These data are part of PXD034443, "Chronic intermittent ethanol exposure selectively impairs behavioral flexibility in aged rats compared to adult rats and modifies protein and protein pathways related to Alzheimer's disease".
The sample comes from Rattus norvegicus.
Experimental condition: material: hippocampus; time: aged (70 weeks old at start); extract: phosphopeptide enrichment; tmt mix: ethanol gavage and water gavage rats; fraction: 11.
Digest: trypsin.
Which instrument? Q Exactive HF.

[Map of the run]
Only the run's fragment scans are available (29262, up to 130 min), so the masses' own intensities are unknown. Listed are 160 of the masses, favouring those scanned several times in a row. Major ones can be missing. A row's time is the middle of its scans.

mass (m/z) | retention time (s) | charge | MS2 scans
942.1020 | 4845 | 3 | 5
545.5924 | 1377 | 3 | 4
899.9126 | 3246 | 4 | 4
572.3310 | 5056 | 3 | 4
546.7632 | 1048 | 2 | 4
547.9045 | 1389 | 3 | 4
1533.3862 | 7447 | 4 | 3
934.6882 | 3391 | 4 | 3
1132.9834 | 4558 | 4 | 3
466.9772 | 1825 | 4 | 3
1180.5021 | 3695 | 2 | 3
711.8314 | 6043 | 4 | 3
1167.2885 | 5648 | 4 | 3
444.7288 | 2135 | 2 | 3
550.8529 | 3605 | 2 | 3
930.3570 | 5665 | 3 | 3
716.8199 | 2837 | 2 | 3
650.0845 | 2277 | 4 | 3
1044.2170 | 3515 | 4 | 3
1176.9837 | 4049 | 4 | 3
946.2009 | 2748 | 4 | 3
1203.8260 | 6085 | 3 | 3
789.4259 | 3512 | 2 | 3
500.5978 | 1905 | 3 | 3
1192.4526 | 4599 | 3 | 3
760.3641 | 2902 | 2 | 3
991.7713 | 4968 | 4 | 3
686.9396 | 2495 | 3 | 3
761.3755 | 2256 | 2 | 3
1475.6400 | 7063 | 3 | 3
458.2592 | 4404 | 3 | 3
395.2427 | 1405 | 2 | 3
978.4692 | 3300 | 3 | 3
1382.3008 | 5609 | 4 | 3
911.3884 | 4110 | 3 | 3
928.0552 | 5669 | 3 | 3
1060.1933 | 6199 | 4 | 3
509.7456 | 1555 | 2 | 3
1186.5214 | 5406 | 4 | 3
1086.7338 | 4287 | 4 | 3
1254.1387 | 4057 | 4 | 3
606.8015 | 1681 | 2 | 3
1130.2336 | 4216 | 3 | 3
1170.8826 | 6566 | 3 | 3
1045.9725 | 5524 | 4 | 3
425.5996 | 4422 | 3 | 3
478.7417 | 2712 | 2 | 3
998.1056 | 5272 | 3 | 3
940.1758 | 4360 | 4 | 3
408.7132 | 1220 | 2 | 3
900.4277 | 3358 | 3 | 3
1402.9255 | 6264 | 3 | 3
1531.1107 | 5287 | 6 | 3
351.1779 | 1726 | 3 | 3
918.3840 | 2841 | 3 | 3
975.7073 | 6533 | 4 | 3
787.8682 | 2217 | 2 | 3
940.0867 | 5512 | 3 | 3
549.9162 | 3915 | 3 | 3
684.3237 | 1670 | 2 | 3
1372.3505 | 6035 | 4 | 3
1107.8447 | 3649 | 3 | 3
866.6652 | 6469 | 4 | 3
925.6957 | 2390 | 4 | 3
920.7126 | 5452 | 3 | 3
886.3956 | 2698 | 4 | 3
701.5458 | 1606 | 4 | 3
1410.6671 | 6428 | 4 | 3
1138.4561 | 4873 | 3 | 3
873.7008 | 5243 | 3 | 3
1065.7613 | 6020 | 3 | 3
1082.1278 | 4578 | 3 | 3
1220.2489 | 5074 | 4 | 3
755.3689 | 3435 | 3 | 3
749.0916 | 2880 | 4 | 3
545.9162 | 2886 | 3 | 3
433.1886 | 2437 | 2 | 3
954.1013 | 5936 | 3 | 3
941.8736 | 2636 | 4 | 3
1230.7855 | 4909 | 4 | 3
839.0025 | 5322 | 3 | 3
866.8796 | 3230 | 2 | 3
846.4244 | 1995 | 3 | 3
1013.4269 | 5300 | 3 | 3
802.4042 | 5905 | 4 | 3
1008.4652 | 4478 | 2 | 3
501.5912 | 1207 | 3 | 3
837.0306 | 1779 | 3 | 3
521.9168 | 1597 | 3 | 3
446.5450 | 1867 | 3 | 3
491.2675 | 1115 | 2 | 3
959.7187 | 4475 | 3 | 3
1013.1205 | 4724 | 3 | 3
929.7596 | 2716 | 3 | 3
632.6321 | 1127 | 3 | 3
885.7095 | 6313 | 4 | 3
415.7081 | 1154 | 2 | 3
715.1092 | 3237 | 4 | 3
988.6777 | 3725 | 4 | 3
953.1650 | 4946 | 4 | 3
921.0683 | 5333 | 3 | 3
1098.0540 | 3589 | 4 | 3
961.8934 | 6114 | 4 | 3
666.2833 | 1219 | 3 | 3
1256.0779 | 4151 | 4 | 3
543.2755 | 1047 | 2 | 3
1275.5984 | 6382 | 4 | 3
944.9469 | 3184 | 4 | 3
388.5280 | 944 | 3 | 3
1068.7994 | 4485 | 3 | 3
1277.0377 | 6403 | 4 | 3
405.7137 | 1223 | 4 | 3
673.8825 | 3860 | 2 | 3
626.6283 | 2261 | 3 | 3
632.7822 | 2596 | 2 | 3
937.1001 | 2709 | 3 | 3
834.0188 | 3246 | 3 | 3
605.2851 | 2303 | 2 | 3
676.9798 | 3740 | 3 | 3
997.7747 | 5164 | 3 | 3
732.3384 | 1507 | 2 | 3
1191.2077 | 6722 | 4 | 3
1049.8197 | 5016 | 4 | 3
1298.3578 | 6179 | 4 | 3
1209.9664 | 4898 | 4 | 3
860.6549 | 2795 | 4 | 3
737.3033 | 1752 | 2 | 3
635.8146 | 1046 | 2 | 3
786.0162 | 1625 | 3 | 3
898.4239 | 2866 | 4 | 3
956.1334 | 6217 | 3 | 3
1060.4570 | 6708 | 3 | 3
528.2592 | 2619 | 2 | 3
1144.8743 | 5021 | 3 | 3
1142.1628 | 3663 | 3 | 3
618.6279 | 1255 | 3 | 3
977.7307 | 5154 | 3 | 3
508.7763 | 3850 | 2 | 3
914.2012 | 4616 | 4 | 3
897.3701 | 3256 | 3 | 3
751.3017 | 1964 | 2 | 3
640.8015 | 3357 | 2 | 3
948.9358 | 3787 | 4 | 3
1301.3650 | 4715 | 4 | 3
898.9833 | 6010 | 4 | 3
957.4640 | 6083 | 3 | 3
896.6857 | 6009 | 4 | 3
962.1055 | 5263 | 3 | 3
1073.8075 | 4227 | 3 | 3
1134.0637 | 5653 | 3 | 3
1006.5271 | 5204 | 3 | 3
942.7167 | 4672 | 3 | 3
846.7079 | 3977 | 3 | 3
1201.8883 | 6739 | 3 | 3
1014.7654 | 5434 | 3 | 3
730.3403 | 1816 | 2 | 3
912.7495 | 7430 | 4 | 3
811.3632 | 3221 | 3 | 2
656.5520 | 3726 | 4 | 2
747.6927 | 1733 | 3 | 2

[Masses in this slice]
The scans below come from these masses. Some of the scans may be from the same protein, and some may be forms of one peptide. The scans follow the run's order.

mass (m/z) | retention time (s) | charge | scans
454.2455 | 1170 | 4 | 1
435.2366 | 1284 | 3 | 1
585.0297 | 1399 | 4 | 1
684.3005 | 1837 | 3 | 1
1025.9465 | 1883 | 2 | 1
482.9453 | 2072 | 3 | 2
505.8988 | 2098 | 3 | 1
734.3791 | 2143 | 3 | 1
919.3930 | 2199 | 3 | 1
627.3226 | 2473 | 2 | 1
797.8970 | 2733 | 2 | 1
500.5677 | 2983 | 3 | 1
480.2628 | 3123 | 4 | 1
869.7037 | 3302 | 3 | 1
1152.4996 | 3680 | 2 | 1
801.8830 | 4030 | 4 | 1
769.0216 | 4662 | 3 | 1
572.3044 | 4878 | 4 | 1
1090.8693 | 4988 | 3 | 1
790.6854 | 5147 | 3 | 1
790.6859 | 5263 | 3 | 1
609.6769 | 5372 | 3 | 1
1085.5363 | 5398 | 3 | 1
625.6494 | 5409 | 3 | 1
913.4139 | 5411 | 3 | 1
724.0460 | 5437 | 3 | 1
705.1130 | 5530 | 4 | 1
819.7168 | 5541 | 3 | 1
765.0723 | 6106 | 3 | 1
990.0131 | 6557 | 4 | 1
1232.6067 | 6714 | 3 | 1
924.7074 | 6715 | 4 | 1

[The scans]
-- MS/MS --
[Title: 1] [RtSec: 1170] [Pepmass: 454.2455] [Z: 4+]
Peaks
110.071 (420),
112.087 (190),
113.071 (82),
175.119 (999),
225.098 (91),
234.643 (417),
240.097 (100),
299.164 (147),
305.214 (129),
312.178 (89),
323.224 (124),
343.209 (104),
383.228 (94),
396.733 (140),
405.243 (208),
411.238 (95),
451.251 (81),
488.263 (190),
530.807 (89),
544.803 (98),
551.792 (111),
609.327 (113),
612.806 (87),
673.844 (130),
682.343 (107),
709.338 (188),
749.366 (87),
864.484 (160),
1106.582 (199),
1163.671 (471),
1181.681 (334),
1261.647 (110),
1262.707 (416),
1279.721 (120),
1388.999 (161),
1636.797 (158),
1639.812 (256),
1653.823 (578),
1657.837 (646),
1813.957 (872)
Fragment annotation: 175.119 y1 | 1813.957 parent | 110.071 immonium H | 234.643 y3++ | 112.087 immonium R-NH3 | 488.263 b5++ | 709.338 y5-NH3 | 299.164 y4++ | 673.844 b8++ | 305.214 intact tag | 609.327 b7++ | 682.343 y10-NH3++ | 544.803 b6++ | 612.806 y9++ | 451.251 y3-NH3
Candidates: {"(tmtpro)-EREQQIEEHRR": "99%"}

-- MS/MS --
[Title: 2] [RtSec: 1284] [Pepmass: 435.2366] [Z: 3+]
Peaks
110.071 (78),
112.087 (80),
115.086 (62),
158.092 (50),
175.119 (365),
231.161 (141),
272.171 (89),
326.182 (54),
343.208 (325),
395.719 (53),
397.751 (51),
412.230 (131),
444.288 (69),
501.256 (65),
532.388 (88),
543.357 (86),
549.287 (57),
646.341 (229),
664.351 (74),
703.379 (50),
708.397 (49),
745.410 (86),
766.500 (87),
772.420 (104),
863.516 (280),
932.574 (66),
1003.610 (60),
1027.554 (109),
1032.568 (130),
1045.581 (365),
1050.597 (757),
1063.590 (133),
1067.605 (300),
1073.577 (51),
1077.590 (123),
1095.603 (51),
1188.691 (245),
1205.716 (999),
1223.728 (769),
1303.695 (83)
Fragment annotation: 175.119 y1 | 343.208 y3 | 863.516 b5-H3PO4 | 646.341 y6-H3PO4 | 231.161 b1++ | 412.230 y4-H3PO4 | 532.388 a2 | 543.357 b2-NH3 | 745.410 y7-H3PO4 | 1303.695 parent | 112.087 immonium R-NH3 | 110.071 immonium H | 549.287 y5-H3PO4 | 326.182 y3-NH3 | 397.751 b4++ | 158.092 y1-NH3
Candidates: {"(tmtpro)-RVPHS(ph)PAR": "99%"}

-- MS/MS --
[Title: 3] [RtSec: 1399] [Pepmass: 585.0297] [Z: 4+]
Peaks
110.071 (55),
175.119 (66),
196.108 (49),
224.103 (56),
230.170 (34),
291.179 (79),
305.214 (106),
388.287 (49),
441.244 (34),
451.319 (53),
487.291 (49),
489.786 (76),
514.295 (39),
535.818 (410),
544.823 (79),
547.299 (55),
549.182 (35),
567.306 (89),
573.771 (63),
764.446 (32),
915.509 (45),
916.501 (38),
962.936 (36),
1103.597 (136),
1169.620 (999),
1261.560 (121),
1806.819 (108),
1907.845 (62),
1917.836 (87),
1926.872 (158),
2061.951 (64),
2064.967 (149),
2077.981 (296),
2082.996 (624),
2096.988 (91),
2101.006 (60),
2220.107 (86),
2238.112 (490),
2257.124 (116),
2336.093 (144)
Fragment annotation: 1261.560 b8-H3PO4 | 305.214 intact tag | 489.786 y5++ | 573.771 b7-H3PO4++ | 547.299 y6++ | 451.319 y1
Candidates: {"(tmtpro)-ERNEES(ph)DDEQNRK(tmtpro)": "90%"}

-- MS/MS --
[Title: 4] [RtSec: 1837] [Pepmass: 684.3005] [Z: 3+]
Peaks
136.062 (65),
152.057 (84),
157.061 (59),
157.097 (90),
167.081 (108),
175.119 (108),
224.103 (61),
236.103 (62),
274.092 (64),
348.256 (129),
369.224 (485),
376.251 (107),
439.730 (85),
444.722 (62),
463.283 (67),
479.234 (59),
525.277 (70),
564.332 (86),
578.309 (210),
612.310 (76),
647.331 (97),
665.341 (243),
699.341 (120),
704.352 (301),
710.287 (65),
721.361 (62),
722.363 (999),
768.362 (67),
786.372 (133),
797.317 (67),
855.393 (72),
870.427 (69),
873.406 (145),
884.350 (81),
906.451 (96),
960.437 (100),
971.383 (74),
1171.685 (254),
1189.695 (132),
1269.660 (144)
Fragment annotation: 722.363 b5 | 369.224 y3 | 704.352 b5-H2O | 665.341 b4 | 578.309 b3 | 873.406 y9-H3PO4 | 786.372 y8-H3PO4 | 348.256 a1 | 699.341 y7-H3PO4 | 175.119 y1 | 376.251 b1 | 960.437 y10-H3PO4 | 647.331 b4-H2O | 906.451 b7 | 884.350 y8 | 612.310 y6-H3PO4 | 971.383 y9 | 525.277 y5-H3PO4 | 463.283 b2 | 797.317 y7 | 710.287 y6
Candidates: {"(tmtpro)-ASDSGPSSSSSSSSS(ph)PPR": "90%", "(tmtpro)-ASDSGPSSSSSSSS(ph)SPPR": "5%"}

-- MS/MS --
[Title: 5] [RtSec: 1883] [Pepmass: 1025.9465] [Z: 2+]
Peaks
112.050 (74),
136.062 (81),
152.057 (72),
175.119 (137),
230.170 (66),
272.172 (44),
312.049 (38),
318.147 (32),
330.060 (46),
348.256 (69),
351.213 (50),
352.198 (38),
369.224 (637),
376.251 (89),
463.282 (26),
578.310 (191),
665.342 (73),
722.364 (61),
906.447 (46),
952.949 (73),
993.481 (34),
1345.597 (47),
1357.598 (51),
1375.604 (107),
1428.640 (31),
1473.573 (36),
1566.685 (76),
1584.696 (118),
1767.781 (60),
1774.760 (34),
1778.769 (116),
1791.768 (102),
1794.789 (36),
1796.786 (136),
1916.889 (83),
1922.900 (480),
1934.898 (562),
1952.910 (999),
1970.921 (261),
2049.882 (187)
Same neutral mass as scan 4, at another charge. Recurring here: that scan's b1, b2, b3, b4, b5, b7, y1 and y3.
Fragment annotation: 369.224 y3 | 578.310 b3 | 175.119 y1 | 1584.696 b15-H3PO4 | 1375.604 y15-H3PO4 | 376.251 b1 | 665.342 b4 | 348.256 a1 | 722.364 b5 | 351.213 y3-H2O | 906.447 b7 | 272.172 y2 | 352.198 y3-NH3 | 1473.573 y15 | 993.481 b8 | 1428.640 b13 | 463.282 b2
Candidates: {"(tmtpro)-ASDSGPSSSSSSSSS(ph)PPR": "90%"}

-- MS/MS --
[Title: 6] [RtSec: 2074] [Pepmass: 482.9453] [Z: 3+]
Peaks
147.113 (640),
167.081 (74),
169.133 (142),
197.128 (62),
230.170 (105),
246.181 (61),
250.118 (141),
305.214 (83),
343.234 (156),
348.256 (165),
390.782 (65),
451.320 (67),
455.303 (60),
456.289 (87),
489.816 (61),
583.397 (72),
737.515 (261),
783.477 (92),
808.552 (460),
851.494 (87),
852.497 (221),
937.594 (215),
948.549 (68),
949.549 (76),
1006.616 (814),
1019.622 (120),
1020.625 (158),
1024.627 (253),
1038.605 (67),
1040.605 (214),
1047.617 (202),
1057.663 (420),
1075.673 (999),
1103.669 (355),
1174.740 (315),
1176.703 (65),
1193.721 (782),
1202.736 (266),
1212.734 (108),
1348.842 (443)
Fragment annotation: none made
Candidates: unassigned

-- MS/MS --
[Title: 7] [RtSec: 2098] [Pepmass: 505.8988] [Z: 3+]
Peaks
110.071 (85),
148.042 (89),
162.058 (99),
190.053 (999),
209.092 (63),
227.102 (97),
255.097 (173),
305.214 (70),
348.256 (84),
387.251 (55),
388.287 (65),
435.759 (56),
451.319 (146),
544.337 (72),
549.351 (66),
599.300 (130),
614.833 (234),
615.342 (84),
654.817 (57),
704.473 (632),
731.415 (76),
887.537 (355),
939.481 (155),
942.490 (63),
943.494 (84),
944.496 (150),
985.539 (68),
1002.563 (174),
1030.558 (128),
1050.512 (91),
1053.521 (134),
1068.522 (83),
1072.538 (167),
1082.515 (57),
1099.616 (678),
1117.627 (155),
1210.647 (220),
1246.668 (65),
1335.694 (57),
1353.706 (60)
Fragment annotation: 190.053 b1 | 1099.616 y7-H3PO4 | 704.473 y3 | 887.537 y5-H3PO4 | 614.833 y8-H3PO4++ | 1002.563 y6-H3PO4 | 255.097 b2-CH4SO | 451.319 y1 | 599.300 y7++ | 162.058 a1 | 227.102 internal EP | 305.214 intact tag | 209.092 internal EP-H2O | 1082.515 y6-H2O | 654.817 y8-H2O++ | 387.251 y4-H3PO4++
Candidates: {"(ac)-M(ox)EPDNS(ph)PRK(tmtpro)": "99%"}

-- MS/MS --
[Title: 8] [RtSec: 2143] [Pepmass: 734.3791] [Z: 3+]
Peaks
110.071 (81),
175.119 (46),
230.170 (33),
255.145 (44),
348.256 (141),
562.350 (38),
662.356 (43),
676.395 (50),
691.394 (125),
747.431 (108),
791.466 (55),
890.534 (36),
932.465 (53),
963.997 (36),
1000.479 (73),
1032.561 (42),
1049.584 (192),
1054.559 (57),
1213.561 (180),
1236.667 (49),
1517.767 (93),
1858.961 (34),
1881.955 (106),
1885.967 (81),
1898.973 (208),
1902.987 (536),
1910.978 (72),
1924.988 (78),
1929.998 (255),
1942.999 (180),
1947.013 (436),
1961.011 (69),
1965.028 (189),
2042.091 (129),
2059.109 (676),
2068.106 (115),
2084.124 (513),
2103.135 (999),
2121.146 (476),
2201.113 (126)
Fragment annotation: 1049.584 y9 | 2201.113 parent | 747.431 b5 | 110.071 immonium H | 1054.559 b8-H3PO4 | 676.395 b4 | 175.119 y1 | 255.145 y2-NH3 | 1032.561 y9-NH3
Candidates: {"(tmtpro)-SNGLAHTS(ph)PTRPTPQPR": "70%", "(tmtpro)-SNGLAHT(ph)SPTRPTPQPR": "15%"}

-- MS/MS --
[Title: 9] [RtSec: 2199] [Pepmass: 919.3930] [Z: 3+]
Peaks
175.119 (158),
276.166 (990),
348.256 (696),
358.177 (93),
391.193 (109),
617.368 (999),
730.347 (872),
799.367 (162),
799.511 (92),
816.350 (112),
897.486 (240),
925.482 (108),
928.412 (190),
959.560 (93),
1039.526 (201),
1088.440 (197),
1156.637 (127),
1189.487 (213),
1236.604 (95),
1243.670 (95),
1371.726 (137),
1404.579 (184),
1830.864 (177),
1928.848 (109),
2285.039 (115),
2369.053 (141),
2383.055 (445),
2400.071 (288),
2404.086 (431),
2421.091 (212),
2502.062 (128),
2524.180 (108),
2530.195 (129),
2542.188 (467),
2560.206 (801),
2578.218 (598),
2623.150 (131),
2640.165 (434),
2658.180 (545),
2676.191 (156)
Fragment annotation: 617.368 b3-H3PO4 | 276.166 y2 | 730.347 y6 | 897.486 a5 | 1189.487 y10-H3PO4 | 1039.526 b6 | 1088.440 y9-H3PO4 | 928.412 y8-H3PO4 | 1404.579 y12-H3PO4 | 799.367 y7-H3PO4 | 175.119 y1 | 1371.726 b10-H3PO4 | 1156.637 b8-H3PO4 | 1928.848 b14-H3PO4 | 391.193 y3 | 925.482 b5 | 1243.670 b9-H3PO4 | 1236.604 b8-H2O | 358.177 b3++
Candidates: {"(tmtpro)-RSS(ph)PINSQSQTC(cam)ES(ph)PNQDTR": "80%", "(tmtpro)-RS(ph)SPINSQSQTC(cam)ES(ph)PNQDTR": "20%"}

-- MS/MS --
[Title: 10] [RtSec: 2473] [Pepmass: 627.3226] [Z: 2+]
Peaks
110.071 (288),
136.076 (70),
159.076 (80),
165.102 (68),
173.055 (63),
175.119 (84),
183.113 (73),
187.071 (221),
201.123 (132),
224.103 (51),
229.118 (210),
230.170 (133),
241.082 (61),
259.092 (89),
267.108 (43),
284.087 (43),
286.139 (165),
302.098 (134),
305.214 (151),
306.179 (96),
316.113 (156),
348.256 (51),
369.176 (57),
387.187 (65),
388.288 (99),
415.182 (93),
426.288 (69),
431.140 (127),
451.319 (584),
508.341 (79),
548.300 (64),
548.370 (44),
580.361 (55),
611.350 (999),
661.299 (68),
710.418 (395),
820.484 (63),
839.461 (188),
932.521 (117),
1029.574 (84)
Fragment annotation: 611.350 y2 | 451.319 y1 | 710.418 y3 | 187.071 internal GE | 229.118 b2 | 839.461 y4 | 286.139 b3 | 316.113 internal GEE | 305.214 intact tag | 302.098 internal DGE | 201.123 a2 | 431.140 internal DGEE | 415.182 b4 | 259.092 internal EE | 159.076 internal GE-CO | 387.187 a4 | 173.055 internal DG | 241.082 internal EE-H2O | 284.087 internal DGE-H2O
Candidates: {"LDGEEVC(cam)K(tmtpro)": "99%"}

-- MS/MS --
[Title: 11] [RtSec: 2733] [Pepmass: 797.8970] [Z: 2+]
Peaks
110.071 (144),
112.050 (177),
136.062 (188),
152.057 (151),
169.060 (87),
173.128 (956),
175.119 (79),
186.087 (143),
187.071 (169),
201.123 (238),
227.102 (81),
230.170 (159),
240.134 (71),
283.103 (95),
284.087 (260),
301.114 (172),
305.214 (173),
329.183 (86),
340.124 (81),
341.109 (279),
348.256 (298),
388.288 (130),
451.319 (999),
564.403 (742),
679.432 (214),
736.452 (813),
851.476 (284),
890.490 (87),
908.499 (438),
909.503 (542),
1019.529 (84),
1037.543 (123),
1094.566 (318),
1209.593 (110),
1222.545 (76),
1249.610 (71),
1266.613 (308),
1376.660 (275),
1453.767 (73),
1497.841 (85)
Fragment annotation: 451.319 y1 | 173.128 a2 | 736.452 y4 | 564.403 y2 | 908.499 y6 | 1094.566 y8 | 1266.613 y10 | 851.476 y5 | 1376.660 y11-H2O | 201.123 b2 | 679.432 y3 | 305.214 intact tag | 301.114 internal QGD | 187.071 internal GE | 186.087 internal QG | 1037.543 y7 | 1209.593 y9 | 890.490 y6-H2O | 169.060 internal GE-H2O | 329.183 b3 | 1019.529 y7-H2O
Candidates: {"SIQGDGEGDGDLK(tmtpro)": "99%"}

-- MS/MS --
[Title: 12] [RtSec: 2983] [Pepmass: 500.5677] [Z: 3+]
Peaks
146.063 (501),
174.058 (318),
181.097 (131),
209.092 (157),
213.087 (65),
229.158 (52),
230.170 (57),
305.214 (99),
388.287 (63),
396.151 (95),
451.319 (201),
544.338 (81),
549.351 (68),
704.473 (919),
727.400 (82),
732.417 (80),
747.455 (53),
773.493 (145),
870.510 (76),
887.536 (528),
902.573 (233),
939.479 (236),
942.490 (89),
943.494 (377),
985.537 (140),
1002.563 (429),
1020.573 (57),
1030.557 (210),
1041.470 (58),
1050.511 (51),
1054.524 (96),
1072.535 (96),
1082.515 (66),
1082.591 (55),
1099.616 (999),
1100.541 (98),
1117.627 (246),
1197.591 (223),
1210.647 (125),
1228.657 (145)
Relative to scan 7, the neutral mass is about 15.99 Da lighter. Shared peaks include that scan's y1 and y3. Moved by the same mass: scan 7's b1 to 174.058.
Fragment annotation: 1099.616 y7-H3PO4 | 704.473 y3 | 887.536 y5-H3PO4 | 146.063 a1 | 1002.563 y6-H3PO4 | 174.058 b1 | 1197.591 y7 | 451.319 y1 | 773.493 y4-H3PO4 | 1228.657 y8-H3PO4 | 305.214 intact tag | 1100.541 y6 | 213.087 internal PD
Candidates: {"(ac)-MEPDNS(ph)PRK(tmtpro)": "99%"}

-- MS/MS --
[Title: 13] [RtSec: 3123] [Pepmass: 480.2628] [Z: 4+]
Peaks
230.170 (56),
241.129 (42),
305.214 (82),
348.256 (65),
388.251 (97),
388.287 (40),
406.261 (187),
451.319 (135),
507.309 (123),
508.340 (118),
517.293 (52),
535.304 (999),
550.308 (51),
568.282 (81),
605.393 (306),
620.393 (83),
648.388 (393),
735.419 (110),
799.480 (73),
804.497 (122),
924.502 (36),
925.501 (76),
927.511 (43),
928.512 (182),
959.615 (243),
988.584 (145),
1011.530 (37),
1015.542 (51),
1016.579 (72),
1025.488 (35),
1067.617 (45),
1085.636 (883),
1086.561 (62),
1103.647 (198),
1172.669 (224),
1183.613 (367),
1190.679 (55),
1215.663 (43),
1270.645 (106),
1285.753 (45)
Fragment annotation: 535.304 b2 | 1085.636 y8-H3PO4 | 648.388 b3 | 1183.613 y8 | 605.393 y3 | 1172.669 y9-H3PO4 | 406.261 b1 | 988.584 y7-H3PO4 | 451.319 y1 | 507.309 a2 | 508.340 y2 | 735.419 b4 | 1270.645 y9 | 620.393 a3 | 305.214 intact tag | 1086.561 y7 | 517.293 b2-H2O | 1285.753 y10-H3PO4 | 1215.663 b9-H3PO4
Candidates: {"(tmtpro)-TELSPSRAS(ph)PGK(tmtpro)": "70%", "(tmtpro)-TELSPS(ph)RASPGK(tmtpro)": "25%"}

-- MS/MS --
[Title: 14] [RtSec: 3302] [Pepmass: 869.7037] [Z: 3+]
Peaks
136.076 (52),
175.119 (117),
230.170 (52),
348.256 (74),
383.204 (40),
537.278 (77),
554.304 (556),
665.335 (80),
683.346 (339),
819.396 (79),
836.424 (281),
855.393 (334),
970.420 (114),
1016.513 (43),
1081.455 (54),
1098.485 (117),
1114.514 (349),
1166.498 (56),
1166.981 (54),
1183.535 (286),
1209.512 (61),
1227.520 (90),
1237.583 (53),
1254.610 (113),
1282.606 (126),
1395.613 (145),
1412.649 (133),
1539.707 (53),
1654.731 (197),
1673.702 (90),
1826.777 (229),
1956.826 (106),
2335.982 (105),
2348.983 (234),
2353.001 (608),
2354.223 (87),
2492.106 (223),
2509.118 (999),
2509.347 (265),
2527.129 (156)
Fragment annotation: 554.304 y5 | 1114.514 b6 | 683.346 y6 | 855.393 y8 | 1183.535 b7-H3PO4 | 836.424 b4 | 1826.777 b13-H3PO4 | 1654.731 b11-H3PO4 | 1395.613 y13-H3PO4 | 1282.606 b8-H3PO4 | 175.119 y1 | 1098.485 y10 | 970.420 y9 | 1673.702 y15-H3PO4 | 1227.520 y11 | 665.335 y6-H2O | 819.396 b4-NH3 | 537.278 y5-NH3 | 1209.512 y11-H2O | 1081.455 y10-NH3 | 1539.707 b10-H3PO4 | 136.076 immonium Y | 383.204 y3-NH3
Candidates: {"(tmtpro)-MREDYDS(ph)VEQDGDEPGPQR": "99%"}

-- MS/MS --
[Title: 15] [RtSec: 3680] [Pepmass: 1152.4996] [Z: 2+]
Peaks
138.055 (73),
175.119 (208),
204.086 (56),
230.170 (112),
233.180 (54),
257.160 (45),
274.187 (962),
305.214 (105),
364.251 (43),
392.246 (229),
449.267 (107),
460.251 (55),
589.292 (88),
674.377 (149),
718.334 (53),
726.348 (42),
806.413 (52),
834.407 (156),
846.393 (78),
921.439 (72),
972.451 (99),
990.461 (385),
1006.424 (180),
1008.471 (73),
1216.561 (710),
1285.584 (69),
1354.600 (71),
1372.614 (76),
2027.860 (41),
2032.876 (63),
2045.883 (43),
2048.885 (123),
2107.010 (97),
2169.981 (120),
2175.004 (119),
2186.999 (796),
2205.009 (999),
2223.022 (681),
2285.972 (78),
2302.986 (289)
Fragment annotation: 274.187 y2 | 1216.561 y10 | 990.461 b7-H3PO4 | 392.246 b1 | 175.119 y1 | 1006.424 y8 | 834.407 b5 | 674.377 b4 | 449.267 b2 | 305.214 intact tag | 589.292 y5 | 846.393 y7 | 1372.614 y12-H3PO4 | 921.439 b6 | 1285.584 y11-H3PO4 | 460.251 y4 | 718.334 y6 | 806.413 a5 | 257.160 y2-NH3 | 364.251 a1
Candidates: {"(tmtpro)-SGPQC(cam)SS(ph)PIC(cam)QEEADVR": "99%"}

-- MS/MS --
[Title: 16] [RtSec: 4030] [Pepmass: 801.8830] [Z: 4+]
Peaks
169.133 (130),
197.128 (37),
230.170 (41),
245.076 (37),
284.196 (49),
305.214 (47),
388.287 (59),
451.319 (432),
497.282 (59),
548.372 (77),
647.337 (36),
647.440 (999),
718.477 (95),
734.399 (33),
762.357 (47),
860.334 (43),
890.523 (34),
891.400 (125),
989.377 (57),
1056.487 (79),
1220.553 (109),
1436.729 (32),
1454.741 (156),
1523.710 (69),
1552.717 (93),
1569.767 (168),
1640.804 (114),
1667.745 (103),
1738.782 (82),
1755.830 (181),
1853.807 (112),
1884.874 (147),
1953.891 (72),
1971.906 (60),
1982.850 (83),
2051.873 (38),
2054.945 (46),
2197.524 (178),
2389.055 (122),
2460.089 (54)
Fragment annotation: 647.440 y3 | 451.319 y1 | 1755.830 b11-H3PO4 | 1569.767 b9-H3PO4 | 1454.741 b8-H3PO4 | 1884.874 b12-H3PO4 | 169.133 internal PV-CO | 891.400 b6-H3PO4 | 2389.055 b18-H3PO4 | 1640.804 b10-H3PO4 | 1853.807 b11 | 1667.745 b9 | 718.477 y4 | 1552.717 b8 | 1982.850 b12 | 1738.782 b10 | 1971.906 b13-H3PO4 | 989.377 b6 | 2460.089 b19-H3PO4 | 762.357 b5-H3PO4 | 305.214 intact tag | 860.334 b5 | 2051.873 b13-H2O | 245.076 internal ED | 197.128 internal PV | 647.337 b4-H3PO4 | 890.523 y6 | 734.399 internal K(tmtpro)DAD
Candidates: {"(tmtpro)-SGS(ph)EDEMK(tmtpro)DADESTGSGDAPVK(tmtpro)": "60%", "(tmtpro)-S(ph)GSEDEMK(tmtpro)DADESTGSGDAPVK(tmtpro)": "35%"}

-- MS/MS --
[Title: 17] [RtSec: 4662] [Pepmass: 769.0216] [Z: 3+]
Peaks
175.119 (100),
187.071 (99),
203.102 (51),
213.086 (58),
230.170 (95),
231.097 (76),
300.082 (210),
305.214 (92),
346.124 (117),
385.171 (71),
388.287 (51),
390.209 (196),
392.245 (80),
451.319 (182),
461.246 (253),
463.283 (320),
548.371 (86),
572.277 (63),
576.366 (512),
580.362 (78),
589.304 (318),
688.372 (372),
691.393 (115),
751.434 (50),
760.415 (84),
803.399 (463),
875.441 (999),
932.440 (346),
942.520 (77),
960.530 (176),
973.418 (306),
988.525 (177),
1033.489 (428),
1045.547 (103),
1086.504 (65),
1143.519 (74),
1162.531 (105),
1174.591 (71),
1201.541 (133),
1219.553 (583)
Fragment annotation: 875.441 b6-H3PO4 | 1219.553 y12 | 576.366 b3 | 803.399 y8 | 1033.489 y10 | 688.372 y7 | 932.440 y9 | 463.283 b2 | 589.304 y6 | 973.418 b6 | 461.246 y5 | 390.209 y4 | 988.525 b7-H3PO4 | 1201.541 y12-H2O | 346.124 internal TED | 691.393 b4 | 1162.531 y11 | 1045.547 b8-H3PO4 | 175.119 y1 | 187.071 internal GE | 305.214 intact tag | 548.371 a3 | 760.415 b5-H3PO4 | 392.245 b1 | 231.097 internal ET | 1143.519 b8 | 1174.591 b9-H3PO4 | 1086.504 b7 | 572.277 y6-NH3 | 213.086 internal ET-H2O | 203.102 internal ET-CO
Candidates: {"(tmtpro)-SAIDS(ph)DIGETEDVQAGGTR": "99%"}

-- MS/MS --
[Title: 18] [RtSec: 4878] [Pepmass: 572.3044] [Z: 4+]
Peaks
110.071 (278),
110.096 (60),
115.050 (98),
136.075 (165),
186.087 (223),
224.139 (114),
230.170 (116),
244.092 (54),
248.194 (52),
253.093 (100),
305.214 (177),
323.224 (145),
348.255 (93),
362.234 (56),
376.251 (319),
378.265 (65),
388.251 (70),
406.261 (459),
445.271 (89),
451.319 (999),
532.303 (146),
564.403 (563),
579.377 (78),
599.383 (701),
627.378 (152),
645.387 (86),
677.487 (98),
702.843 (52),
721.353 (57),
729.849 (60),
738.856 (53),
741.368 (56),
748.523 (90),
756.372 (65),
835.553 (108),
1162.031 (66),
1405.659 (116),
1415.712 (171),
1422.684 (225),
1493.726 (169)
Fragment annotation: 451.319 y1 | 564.403 y2 | 376.251 b1 | 110.071 immonium H | 305.214 intact tag | 532.303 b3-H3PO4 | 835.553 y5 | 253.093 internal DH | 677.487 y3 | 348.255 a1 | 748.523 y4 | 445.271 b2-H3PO4 | 645.387 b4-H3PO4 | 756.372 b12-H3PO4++ | 244.092 internal NE
Candidates: {"(tmtpro)-AS(ph)SLNENVDHSALLK(tmtpro)": "65%", "(tmtpro)-ASS(ph)LNENVDHSALLK(tmtpro)": "30%"}

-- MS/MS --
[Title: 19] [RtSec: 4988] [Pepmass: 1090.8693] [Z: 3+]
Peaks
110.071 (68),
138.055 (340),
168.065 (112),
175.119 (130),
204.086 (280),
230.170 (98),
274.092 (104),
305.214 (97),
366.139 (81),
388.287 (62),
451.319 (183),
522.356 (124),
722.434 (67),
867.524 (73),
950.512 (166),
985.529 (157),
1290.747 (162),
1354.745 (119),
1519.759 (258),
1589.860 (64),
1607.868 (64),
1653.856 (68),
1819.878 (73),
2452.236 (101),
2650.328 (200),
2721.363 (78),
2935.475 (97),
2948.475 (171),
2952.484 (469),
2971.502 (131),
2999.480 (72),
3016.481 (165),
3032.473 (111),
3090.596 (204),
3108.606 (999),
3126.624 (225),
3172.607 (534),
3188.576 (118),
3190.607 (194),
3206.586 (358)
Fragment annotation: 1519.759 y14 | 2650.328 y25-H3PO4 | 985.529 y8 | 175.119 y1 | 1354.745 b10-H3PO4 | 3032.473 b26-CH4SO | 2452.236 y23-H2O | 305.214 intact tag | 2721.363 y26-H3PO4 | 1653.856 b13-H3PO4
Candidates: {"(tmtpro)-M(ox)APT(ph)PIPTRSPSDSSTASTPITEQIER": "40%", "(tmtpro)-M(ox)APTPIPTRS(ph)PSDSSTASTPITEQIER": "15%", "something unlisted": "45%"}

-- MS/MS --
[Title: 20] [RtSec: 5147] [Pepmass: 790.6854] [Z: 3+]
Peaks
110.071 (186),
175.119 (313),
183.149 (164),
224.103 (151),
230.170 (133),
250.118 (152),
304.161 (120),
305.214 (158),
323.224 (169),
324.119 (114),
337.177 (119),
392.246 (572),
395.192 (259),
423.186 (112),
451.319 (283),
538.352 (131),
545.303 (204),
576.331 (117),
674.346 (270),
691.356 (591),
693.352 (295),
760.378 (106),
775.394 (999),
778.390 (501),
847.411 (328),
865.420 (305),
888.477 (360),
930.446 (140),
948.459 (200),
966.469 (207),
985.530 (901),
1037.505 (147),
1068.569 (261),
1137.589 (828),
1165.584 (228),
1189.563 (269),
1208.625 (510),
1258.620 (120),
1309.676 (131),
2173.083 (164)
Fragment annotation: 775.394 y6 | 985.530 y8 | 691.356 b4 | 392.246 b1 | 778.390 b5 | 888.477 y7 | 847.411 b6-H2O | 175.119 y1 | 865.420 b6 | 674.346 y5 | 1068.569 y9-H3PO4 | 966.469 b7 | 545.303 y4 | 948.459 b7-H2O | 305.214 intact tag | 1037.505 b8 | 304.161 y2 | 576.331 b3 | 760.378 b5-H2O
Candidates: {"(tmtpro)-SPSDSSTAS(ph)T(ph)PITEQIER": "99%"}

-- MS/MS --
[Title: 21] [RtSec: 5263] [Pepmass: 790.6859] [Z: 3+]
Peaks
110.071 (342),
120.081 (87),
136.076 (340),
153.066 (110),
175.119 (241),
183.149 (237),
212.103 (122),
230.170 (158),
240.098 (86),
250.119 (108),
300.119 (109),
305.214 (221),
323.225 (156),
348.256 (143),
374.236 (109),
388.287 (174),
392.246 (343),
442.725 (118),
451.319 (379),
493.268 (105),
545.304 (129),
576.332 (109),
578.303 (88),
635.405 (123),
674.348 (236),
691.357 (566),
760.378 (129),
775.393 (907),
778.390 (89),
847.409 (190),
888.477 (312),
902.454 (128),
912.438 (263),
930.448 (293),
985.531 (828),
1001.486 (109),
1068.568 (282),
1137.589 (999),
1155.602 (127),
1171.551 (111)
The same precursor as scan 20, but 2 min later. A modification may sit on another residue here, which would move the fragments between the two sites. Recurring here: scan 20's b4, b5, y1, y4, y5, y6, y7 and y8.
Fragment annotation: 775.393 y6 | 985.531 y8 | 691.357 b4 | 392.246 b1 | 888.477 y7 | 1068.568 y9-H3PO4 | 175.119 y1 | 674.348 y5 | 305.214 intact tag | 847.409 b6-H3PO4 | 545.304 y4 | 760.378 b5-H2O | 1155.602 y10-H3PO4 | 300.119 internal PSD | 576.332 b3 | 493.268 y8++ | 778.390 b5 | 578.303 y10-H3PO4++
Candidates: {"(tmtpro)-SPSDSS(ph)TAST(ph)PITEQIER": "75%", "(tmtpro)-SPSDSST(ph)AST(ph)PITEQIER": "15%"}

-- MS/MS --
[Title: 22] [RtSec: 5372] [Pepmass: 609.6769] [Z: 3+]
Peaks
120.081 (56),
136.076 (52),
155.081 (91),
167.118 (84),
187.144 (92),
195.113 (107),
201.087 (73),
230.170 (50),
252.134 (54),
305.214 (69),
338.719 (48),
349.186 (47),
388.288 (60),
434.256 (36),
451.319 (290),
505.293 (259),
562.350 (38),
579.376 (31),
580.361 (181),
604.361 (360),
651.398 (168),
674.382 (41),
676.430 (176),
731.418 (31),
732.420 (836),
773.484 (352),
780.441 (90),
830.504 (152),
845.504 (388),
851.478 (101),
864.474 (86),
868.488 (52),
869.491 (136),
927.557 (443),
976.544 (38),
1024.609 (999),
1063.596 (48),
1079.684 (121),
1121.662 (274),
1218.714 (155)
Fragment annotation: 732.420 b4 | 845.504 b5 | 604.361 b3 | 451.319 y1 | 505.293 b2 | 580.361 y2 | 651.398 y3 | 851.478 y5 | 780.441 y4 | 201.087 internal AE | 305.214 intact tag | 562.350 y2-H2O | 976.544 b6 | 434.256 b1
Candidates: {"(tmtpro)-EAVQLMAEAEK(tmtpro)": "99%"}

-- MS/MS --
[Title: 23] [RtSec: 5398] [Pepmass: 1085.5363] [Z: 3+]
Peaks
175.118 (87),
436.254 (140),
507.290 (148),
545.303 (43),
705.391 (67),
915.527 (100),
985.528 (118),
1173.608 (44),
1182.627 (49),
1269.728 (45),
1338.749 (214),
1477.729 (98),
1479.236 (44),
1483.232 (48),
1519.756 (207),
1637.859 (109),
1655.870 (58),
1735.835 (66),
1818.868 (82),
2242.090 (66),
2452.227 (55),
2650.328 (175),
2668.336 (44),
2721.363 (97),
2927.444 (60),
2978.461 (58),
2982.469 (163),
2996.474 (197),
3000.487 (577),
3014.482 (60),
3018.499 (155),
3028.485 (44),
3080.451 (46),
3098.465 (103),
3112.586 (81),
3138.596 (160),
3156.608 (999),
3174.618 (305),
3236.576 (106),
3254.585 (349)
Against scan 20, this peptide measures about 884.55 Da heavier. Shared peaks include scan 20's y1, y4 and y8.
Fragment annotation: 3254.585 parent | 1338.749 b10-H3PO4 | 1519.756 y14 | 2650.328 y25-H3PO4 | 507.290 b2 | 436.254 b1 | 985.528 y8 | 1637.859 b13-H3PO4 | 915.527 b6 | 2721.363 y26-H3PO4 | 175.118 y1 | 1818.868 y17 | 705.391 b4 | 2242.090 y21-H3PO4 | 1735.835 b13 | 2452.227 y23-H3PO4 | 3080.451 b26 | 1269.728 b9 | 1173.608 y10 | 545.303 y4
Candidates: {"(tmtpro)-MAPTPIPTRS(ph)PSDSSTASTPITEQIER": "90%"}

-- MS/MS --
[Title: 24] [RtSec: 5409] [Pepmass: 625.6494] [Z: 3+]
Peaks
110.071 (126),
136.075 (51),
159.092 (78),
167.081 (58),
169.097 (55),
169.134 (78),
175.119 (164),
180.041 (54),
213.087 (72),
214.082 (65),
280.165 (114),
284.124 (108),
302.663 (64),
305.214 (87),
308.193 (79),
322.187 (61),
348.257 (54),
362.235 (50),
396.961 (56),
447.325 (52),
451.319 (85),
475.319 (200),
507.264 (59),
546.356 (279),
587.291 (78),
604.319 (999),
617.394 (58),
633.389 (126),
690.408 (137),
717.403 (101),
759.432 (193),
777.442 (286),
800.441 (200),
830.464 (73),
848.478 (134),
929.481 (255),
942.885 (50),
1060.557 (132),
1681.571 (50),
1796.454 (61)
Fragment annotation: 604.319 y5 | 777.442 b6 | 546.356 b3 | 929.481 y8-H3PO4 | 475.319 b2 | 800.441 y7-H3PO4 | 759.432 b6-H2O | 175.119 y1 | 690.408 b5 | 848.478 b7 | 1060.557 b9-H3PO4 | 633.389 b4 | 717.403 y6 | 305.214 intact tag | 587.291 y5-NH3 | 830.464 b7-H2O | 302.663 y5++ | 322.187 y2 | 507.264 y4 | 169.097 internal PA | 447.325 a2 | 362.235 b1
Candidates: {"(tmtpro)-GLASGSAET(ph)LPANFR": "99%"}

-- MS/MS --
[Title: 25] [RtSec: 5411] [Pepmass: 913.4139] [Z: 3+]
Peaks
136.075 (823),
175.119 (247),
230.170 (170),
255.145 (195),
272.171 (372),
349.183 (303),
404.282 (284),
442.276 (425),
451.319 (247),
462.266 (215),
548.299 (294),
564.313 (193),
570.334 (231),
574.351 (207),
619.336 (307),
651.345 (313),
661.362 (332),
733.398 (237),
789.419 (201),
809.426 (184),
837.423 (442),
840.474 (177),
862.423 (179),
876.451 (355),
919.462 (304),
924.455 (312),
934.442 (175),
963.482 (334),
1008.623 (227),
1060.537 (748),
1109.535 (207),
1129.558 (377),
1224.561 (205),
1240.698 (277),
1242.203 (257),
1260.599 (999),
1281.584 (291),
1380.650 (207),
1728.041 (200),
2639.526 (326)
Fragment annotation: 1260.599 y12-H3PO4 | 1060.537 y10 | 837.423 b4 | 1129.558 y11-H3PO4 | 876.451 y8 | 963.482 y9 | 661.362 y6 | 651.345 b3 | 924.455 b5 | 349.183 y3 | 1281.584 b9 | 404.282 b1 | 175.119 y1 | 462.266 y4 | 1380.650 b10 | 1109.535 b7 | 1224.561 b8 | 789.419 y7 | 564.313 b2 | 809.426 a4
Candidates: {"(tmtpro)-VC(cam)SWSGQDGVMS(ph)PSSQAQLSSR": "99%"}

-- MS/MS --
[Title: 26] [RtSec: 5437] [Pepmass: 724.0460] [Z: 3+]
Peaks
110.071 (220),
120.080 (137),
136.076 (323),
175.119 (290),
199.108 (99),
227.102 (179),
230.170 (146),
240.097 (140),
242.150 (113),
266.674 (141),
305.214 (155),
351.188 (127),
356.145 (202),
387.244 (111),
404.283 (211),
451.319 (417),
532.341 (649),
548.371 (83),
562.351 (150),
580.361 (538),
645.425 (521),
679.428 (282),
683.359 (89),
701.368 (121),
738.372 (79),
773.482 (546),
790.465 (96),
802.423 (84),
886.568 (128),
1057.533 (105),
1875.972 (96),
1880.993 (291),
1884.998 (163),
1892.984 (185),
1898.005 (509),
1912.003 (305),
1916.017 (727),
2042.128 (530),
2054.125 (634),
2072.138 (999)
Fragment annotation: 532.341 b2 | 773.482 b4 | 645.425 b3 | 1880.993 b13 | 175.119 y1 | 404.283 b1 | 305.214 intact tag | 886.568 b5 | 351.188 y6-H3PO4++ | 701.368 y6-H3PO4 | 1057.533 y9-H3PO4
Candidates: {"(tmtpro)-VQIQLENLESS(ph)VRDR": "60%", "(tmtpro)-VQIQLENLES(ph)SVRDR": "40%"}

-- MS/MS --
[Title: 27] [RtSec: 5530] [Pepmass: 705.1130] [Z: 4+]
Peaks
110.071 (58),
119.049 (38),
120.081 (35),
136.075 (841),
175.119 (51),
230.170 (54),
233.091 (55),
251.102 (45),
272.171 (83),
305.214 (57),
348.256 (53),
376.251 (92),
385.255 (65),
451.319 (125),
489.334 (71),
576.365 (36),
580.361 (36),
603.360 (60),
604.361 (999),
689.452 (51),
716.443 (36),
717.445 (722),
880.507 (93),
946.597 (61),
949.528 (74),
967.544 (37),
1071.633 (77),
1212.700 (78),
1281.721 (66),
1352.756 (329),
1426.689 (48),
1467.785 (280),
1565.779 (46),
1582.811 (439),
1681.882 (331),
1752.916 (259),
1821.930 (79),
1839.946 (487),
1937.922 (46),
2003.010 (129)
Fragment annotation: 604.361 b3 | 136.075 immonium Y | 717.445 b4 | 1839.946 y14-H3PO4 | 1582.811 y11-H3PO4 | 1681.882 y12-H3PO4 | 1352.756 y9-H3PO4 | 1467.785 y10-H3PO4 | 1752.916 y13-H3PO4 | 2003.010 y15-H3PO4 | 880.507 b5 | 376.251 b1 | 272.171 y2 | 1212.700 y7 | 949.528 b6-H2O | 489.334 b2 | 1281.721 y8-H3PO4 | 385.255 y3 | 946.597 y5 | 110.071 immonium H | 305.214 intact tag | 233.091 internal YS-H2O | 348.256 a1 | 689.452 a4 | 175.119 y1 | 1937.922 y14 | 251.102 internal YS | 967.544 b6 | 576.365 a3
Candidates: {"(tmtpro)-ALDIYSAVDDAS(ph)HEK(tmtpro)ELPR": "99%"}

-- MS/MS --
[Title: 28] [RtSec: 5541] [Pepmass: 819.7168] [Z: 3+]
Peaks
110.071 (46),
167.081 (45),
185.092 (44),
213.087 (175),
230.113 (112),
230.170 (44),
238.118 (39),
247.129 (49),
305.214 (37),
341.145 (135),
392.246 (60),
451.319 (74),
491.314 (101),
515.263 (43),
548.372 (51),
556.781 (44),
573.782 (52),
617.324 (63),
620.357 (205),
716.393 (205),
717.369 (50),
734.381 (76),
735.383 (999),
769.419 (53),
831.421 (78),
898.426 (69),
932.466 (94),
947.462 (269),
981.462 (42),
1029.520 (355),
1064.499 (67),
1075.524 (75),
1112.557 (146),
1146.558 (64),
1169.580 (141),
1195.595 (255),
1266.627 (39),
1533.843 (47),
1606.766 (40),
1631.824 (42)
Fragment annotation: 735.383 b4 | 1029.520 y9 | 947.462 b6 | 620.357 b3 | 716.393 y6 | 213.087 internal DP | 1112.557 y10-H3PO4 | 341.145 internal PDQ | 491.314 b2 | 932.466 y8 | 831.421 y7 | 1075.524 b7 | 1146.558 b8 | 617.324 y5 | 392.246 b1 | 717.369 b4-H2O | 247.129 y2 | 185.092 internal DP-CO | 556.781 y10-H3PO4++ | 515.263 y9++ | 305.214 intact tag
Candidates: {"(tmtpro)-SVEDPDQATT(ph)PTDVRDVDL": "98%"}

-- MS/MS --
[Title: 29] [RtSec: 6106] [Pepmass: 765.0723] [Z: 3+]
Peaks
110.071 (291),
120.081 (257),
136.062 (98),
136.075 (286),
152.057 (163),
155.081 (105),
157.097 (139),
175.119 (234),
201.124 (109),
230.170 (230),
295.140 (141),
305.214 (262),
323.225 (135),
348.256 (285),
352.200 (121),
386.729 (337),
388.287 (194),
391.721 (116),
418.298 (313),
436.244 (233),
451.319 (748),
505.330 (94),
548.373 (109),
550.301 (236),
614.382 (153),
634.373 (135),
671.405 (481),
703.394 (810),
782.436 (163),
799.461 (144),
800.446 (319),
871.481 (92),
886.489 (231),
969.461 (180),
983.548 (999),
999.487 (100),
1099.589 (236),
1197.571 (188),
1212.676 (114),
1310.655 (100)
Fragment annotation: 983.548 y6 | 703.394 b4-H3PO4 | 451.319 y1 | 671.405 y3 | 800.446 b5-H3PO4 | 418.298 b1 | 136.075 immonium Y | 305.214 intact tag | 1099.589 b8-H3PO4 | 886.489 y5 | 1197.571 b8 | 969.461 b6 | 782.436 y4-NH3 | 614.382 y2 | 799.461 y4 | 634.373 b3 | 391.721 y4-NH3++ | 1212.676 b9-H3PO4 | 1310.655 b9 | 505.330 b2 | 871.481 b6-H3PO4
Candidates: {"(tmtpro)-ISES(ph)PALDLPSQGYK(tmtpro)": "99%"}

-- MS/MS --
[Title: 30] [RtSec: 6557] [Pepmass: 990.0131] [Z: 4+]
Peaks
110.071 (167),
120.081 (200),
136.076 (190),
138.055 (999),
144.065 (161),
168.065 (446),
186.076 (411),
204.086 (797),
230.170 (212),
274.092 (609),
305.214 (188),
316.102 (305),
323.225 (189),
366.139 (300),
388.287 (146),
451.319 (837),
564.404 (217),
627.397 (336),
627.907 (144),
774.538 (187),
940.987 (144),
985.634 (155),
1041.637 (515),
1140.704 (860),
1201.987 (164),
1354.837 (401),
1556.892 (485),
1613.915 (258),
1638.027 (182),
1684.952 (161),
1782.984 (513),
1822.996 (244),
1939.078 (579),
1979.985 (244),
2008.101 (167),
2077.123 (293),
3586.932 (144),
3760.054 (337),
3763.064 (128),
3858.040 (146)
Fragment annotation: 1140.704 b8 | 451.319 y1 | 1939.078 y14 | 1041.637 b7 | 1556.892 b12 | 1354.837 b10 | 627.397 b9++ | 1613.915 y11 | 564.404 y2 | 305.214 intact tag | 774.538 y4 | 2008.101 y15-H3PO4 | 1684.952 b13 | 985.634 y6 | 627.907 y8++
Candidates: {"(tmtpro)-RPTPATLVLTSDQS(ph)S(ph)PEVDEDRIPNPLLK(tmtpro)": "98%"}

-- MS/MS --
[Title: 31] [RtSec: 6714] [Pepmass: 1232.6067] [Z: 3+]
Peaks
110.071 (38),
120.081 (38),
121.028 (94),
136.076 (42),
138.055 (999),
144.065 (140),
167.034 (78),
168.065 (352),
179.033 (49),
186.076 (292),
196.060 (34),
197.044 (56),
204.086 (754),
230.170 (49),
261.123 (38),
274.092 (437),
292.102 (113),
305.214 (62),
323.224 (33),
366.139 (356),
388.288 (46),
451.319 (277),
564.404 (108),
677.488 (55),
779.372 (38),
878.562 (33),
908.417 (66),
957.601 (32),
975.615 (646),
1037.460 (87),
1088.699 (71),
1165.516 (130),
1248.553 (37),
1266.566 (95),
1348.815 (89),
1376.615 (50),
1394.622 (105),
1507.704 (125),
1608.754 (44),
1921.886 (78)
Fragment annotation: 975.615 y6 | 451.319 y1 | 1165.516 b7 | 564.404 y2 | 1348.815 y9 | 1037.460 b6 | 1088.699 y7 | 908.417 b5 | 305.214 intact tag | 677.488 y3 | 1376.615 b9-H3PO4 | 136.076 immonium Y | 779.372 b4 | 1248.553 b8-H3PO4 | 878.562 y5 | 957.601 y6-H2O
Candidates: {"(tmtpro)-ETEN(deam)EEQT(ph)QLTQNAVSC(cam)PYLPSNLLK(tmtpro)": "90%"}

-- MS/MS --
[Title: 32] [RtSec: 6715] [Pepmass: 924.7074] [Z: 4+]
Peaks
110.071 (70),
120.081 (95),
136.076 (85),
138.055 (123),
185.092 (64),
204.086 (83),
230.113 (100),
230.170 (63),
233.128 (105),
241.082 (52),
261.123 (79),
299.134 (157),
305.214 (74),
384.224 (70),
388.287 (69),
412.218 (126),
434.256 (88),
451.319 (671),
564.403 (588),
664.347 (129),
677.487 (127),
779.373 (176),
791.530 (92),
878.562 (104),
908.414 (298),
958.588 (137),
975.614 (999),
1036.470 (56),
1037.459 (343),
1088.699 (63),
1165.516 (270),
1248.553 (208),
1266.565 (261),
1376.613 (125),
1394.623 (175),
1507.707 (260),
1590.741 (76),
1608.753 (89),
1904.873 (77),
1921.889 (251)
The same neutral mass as scan 31, at another charge and at about the same time. A modification may sit on another residue here, which would move the fragments between the two sites. Shared peaks include scan 31's b6, b7, y1, y2, y3, y5, y6 and y7.
Fragment annotation: 975.614 y6 | 451.319 y1 | 564.403 y2 | 1037.459 b6 | 908.414 b5 | 1165.516 b7 | 1266.565 b8 | 1507.707 b10 | 1248.553 b8-H2O | 779.373 b4 | 1394.623 b9 | 299.134 internal PSN | 958.588 y6-NH3 | 664.347 b3 | 677.487 y3 | 412.218 internal LPSN | 1376.613 b9-H2O | 233.128 internal PY-CO | 878.562 y5 | 230.113 internal QT | 791.530 y4 | 434.256 b1 | 136.076 immonium Y | 261.123 internal PY | 1590.741 b11-H3PO4 | 305.214 intact tag | 185.092 internal PS | 1088.699 y7
Candidates: {"(tmtpro)-ETEN(deam)EEQTQLT(ph)QNAVSC(cam)PYLPSNLLK(tmtpro)": "90%"}

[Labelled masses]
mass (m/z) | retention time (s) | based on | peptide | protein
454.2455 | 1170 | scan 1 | (tmtpro)-EREQQIEEHRR | Dbn1
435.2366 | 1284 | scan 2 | (tmtpro)-RVPHS(ph)PAR | Ppfia1
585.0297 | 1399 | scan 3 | (tmtpro)-ERNEES(ph)DDEQNRK(tmtpro) | Palmd
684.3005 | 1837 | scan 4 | (tmtpro)-ASDSGPSSSSSSSSS(ph)PPR (site uncertain) | Dbn1
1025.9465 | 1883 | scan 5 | (tmtpro)-ASDSGPSSSSSSSSS(ph)PPR | Dbn1
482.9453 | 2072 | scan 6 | unknown | -
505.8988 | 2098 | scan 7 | (ac)-M(ox)EPDNS(ph)PRK(tmtpro) | Ppp1r1a
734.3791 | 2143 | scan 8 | (tmtpro)-SNGLAHTS(ph)PTRPTPQPR (site uncertain) | Palmd
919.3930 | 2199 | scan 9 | (tmtpro)-RSS(ph)PINSQSQTC(cam)ES(ph)PNQDTR (site uncertain) | Unc80
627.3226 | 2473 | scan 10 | LDGEEVC(cam)K(tmtpro) | Dbn1
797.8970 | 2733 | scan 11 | SIQGDGEGDGDLK(tmtpro) | Napb
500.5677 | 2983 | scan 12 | (ac)-MEPDNS(ph)PRK(tmtpro) | Ppp1r1a
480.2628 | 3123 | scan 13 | (tmtpro)-TELSPSRAS(ph)PGK(tmtpro) (site uncertain) | Palmd
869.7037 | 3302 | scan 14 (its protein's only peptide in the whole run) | (tmtpro)-MREDYDS(ph)VEQDGDEPGPQR | Rbm8a (rests on one peptide)
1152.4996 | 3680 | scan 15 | (tmtpro)-SGPQC(cam)SS(ph)PIC(cam)QEEADVR | Palmd
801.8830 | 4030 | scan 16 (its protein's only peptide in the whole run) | (tmtpro)-SGS(ph)EDEMK(tmtpro)DADESTGSGDAPVK(tmtpro) (site uncertain) | Clgn (rests on one peptide)
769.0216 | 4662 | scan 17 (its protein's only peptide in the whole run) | (tmtpro)-SAIDS(ph)DIGETEDVQAGGTR | Abca8a (rests on one peptide)
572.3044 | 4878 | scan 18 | (tmtpro)-AS(ph)SLNENVDHSALLK(tmtpro) (site uncertain) | Ppp1r9b
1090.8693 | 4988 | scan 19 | (tmtpro)-M(ox)APT(ph)PIPTRSPSDSSTASTPITEQIER (only a guess) | Dbn1, if the peptide is right
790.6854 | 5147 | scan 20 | (tmtpro)-SPSDSSTAS(ph)T(ph)PITEQIER | Dbn1
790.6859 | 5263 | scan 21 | (tmtpro)-SPSDSS(ph)TAST(ph)PITEQIER (site uncertain) | Dbn1
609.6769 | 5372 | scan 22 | (tmtpro)-EAVQLMAEAEK(tmtpro) | Napb
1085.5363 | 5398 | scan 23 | (tmtpro)-MAPTPIPTRS(ph)PSDSSTASTPITEQIER | Dbn1
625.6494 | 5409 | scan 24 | (tmtpro)-GLASGSAET(ph)LPANFR | Ppfia1
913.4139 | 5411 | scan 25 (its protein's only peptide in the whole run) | (tmtpro)-VC(cam)SWSGQDGVMS(ph)PSSQAQLSSR | Uevld (rests on one peptide)
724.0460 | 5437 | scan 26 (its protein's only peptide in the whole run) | (tmtpro)-VQIQLENLESS(ph)VRDR (site uncertain) | Plxnb1 (rests on one peptide)
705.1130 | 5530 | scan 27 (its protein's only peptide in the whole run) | (tmtpro)-ALDIYSAVDDAS(ph)HEK(tmtpro)ELPR | Cartpt (rests on one peptide)
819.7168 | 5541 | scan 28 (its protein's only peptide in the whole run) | (tmtpro)-SVEDPDQATT(ph)PTDVRDVDL | Ccnd2 (rests on one peptide)
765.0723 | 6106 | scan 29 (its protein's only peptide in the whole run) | (tmtpro)-ISES(ph)PALDLPSQGYK(tmtpro) | Ryr3 (rests on one peptide)
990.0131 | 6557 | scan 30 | (tmtpro)-RPTPATLVLTSDQS(ph)S(ph)PEVDEDRIPNPLLK(tmtpro) | Ppp1r1a
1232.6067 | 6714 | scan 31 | (tmtpro)-ETEN(deam)EEQT(ph)QLTQNAVSC(cam)PYLPSNLLK(tmtpro) | Kcna4
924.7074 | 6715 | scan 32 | (tmtpro)-ETEN(deam)EEQTQLT(ph)QNAVSC(cam)PYLPSNLLK(tmtpro) | Kcna4

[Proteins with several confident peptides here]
- Scans 1, 4, 5, 10, 20, 21 and 23: 5 peptides of Drebrin (Dbn1, Q07266). These scans cover residues 227-237, 328-345, 374-400 and 430-437 of its 707 residues. Scan 19 may belong here too.
- Scans 2 and 24: 2 peptides of PTPRF interacting protein alpha 1 (Ppfia1, A0A0G2K3L9). These scans cover residues 728-735 and 1215-1229 of its 1266 residues.
- Scans 3, 8, 13 and 15: 4 peptides of Palmdelphin (Palmd, Q4KM62). These scans cover residues 158-170, 315-331 and 368-396 of its 551 residues.
- Scans 7, 12 and 30: 2 peptides of Protein phosphatase 1 regulatory subunit 1A (Ppp1r1a, P19103). These scans cover residues 1-9 and 33-61 of its 171 residues.
- Scans 11 and 22: 2 peptides of Beta-soluble NSF attachment protein (Napb, P85969). These scans cover residues 9-19 and 285-297 of its 297 residues.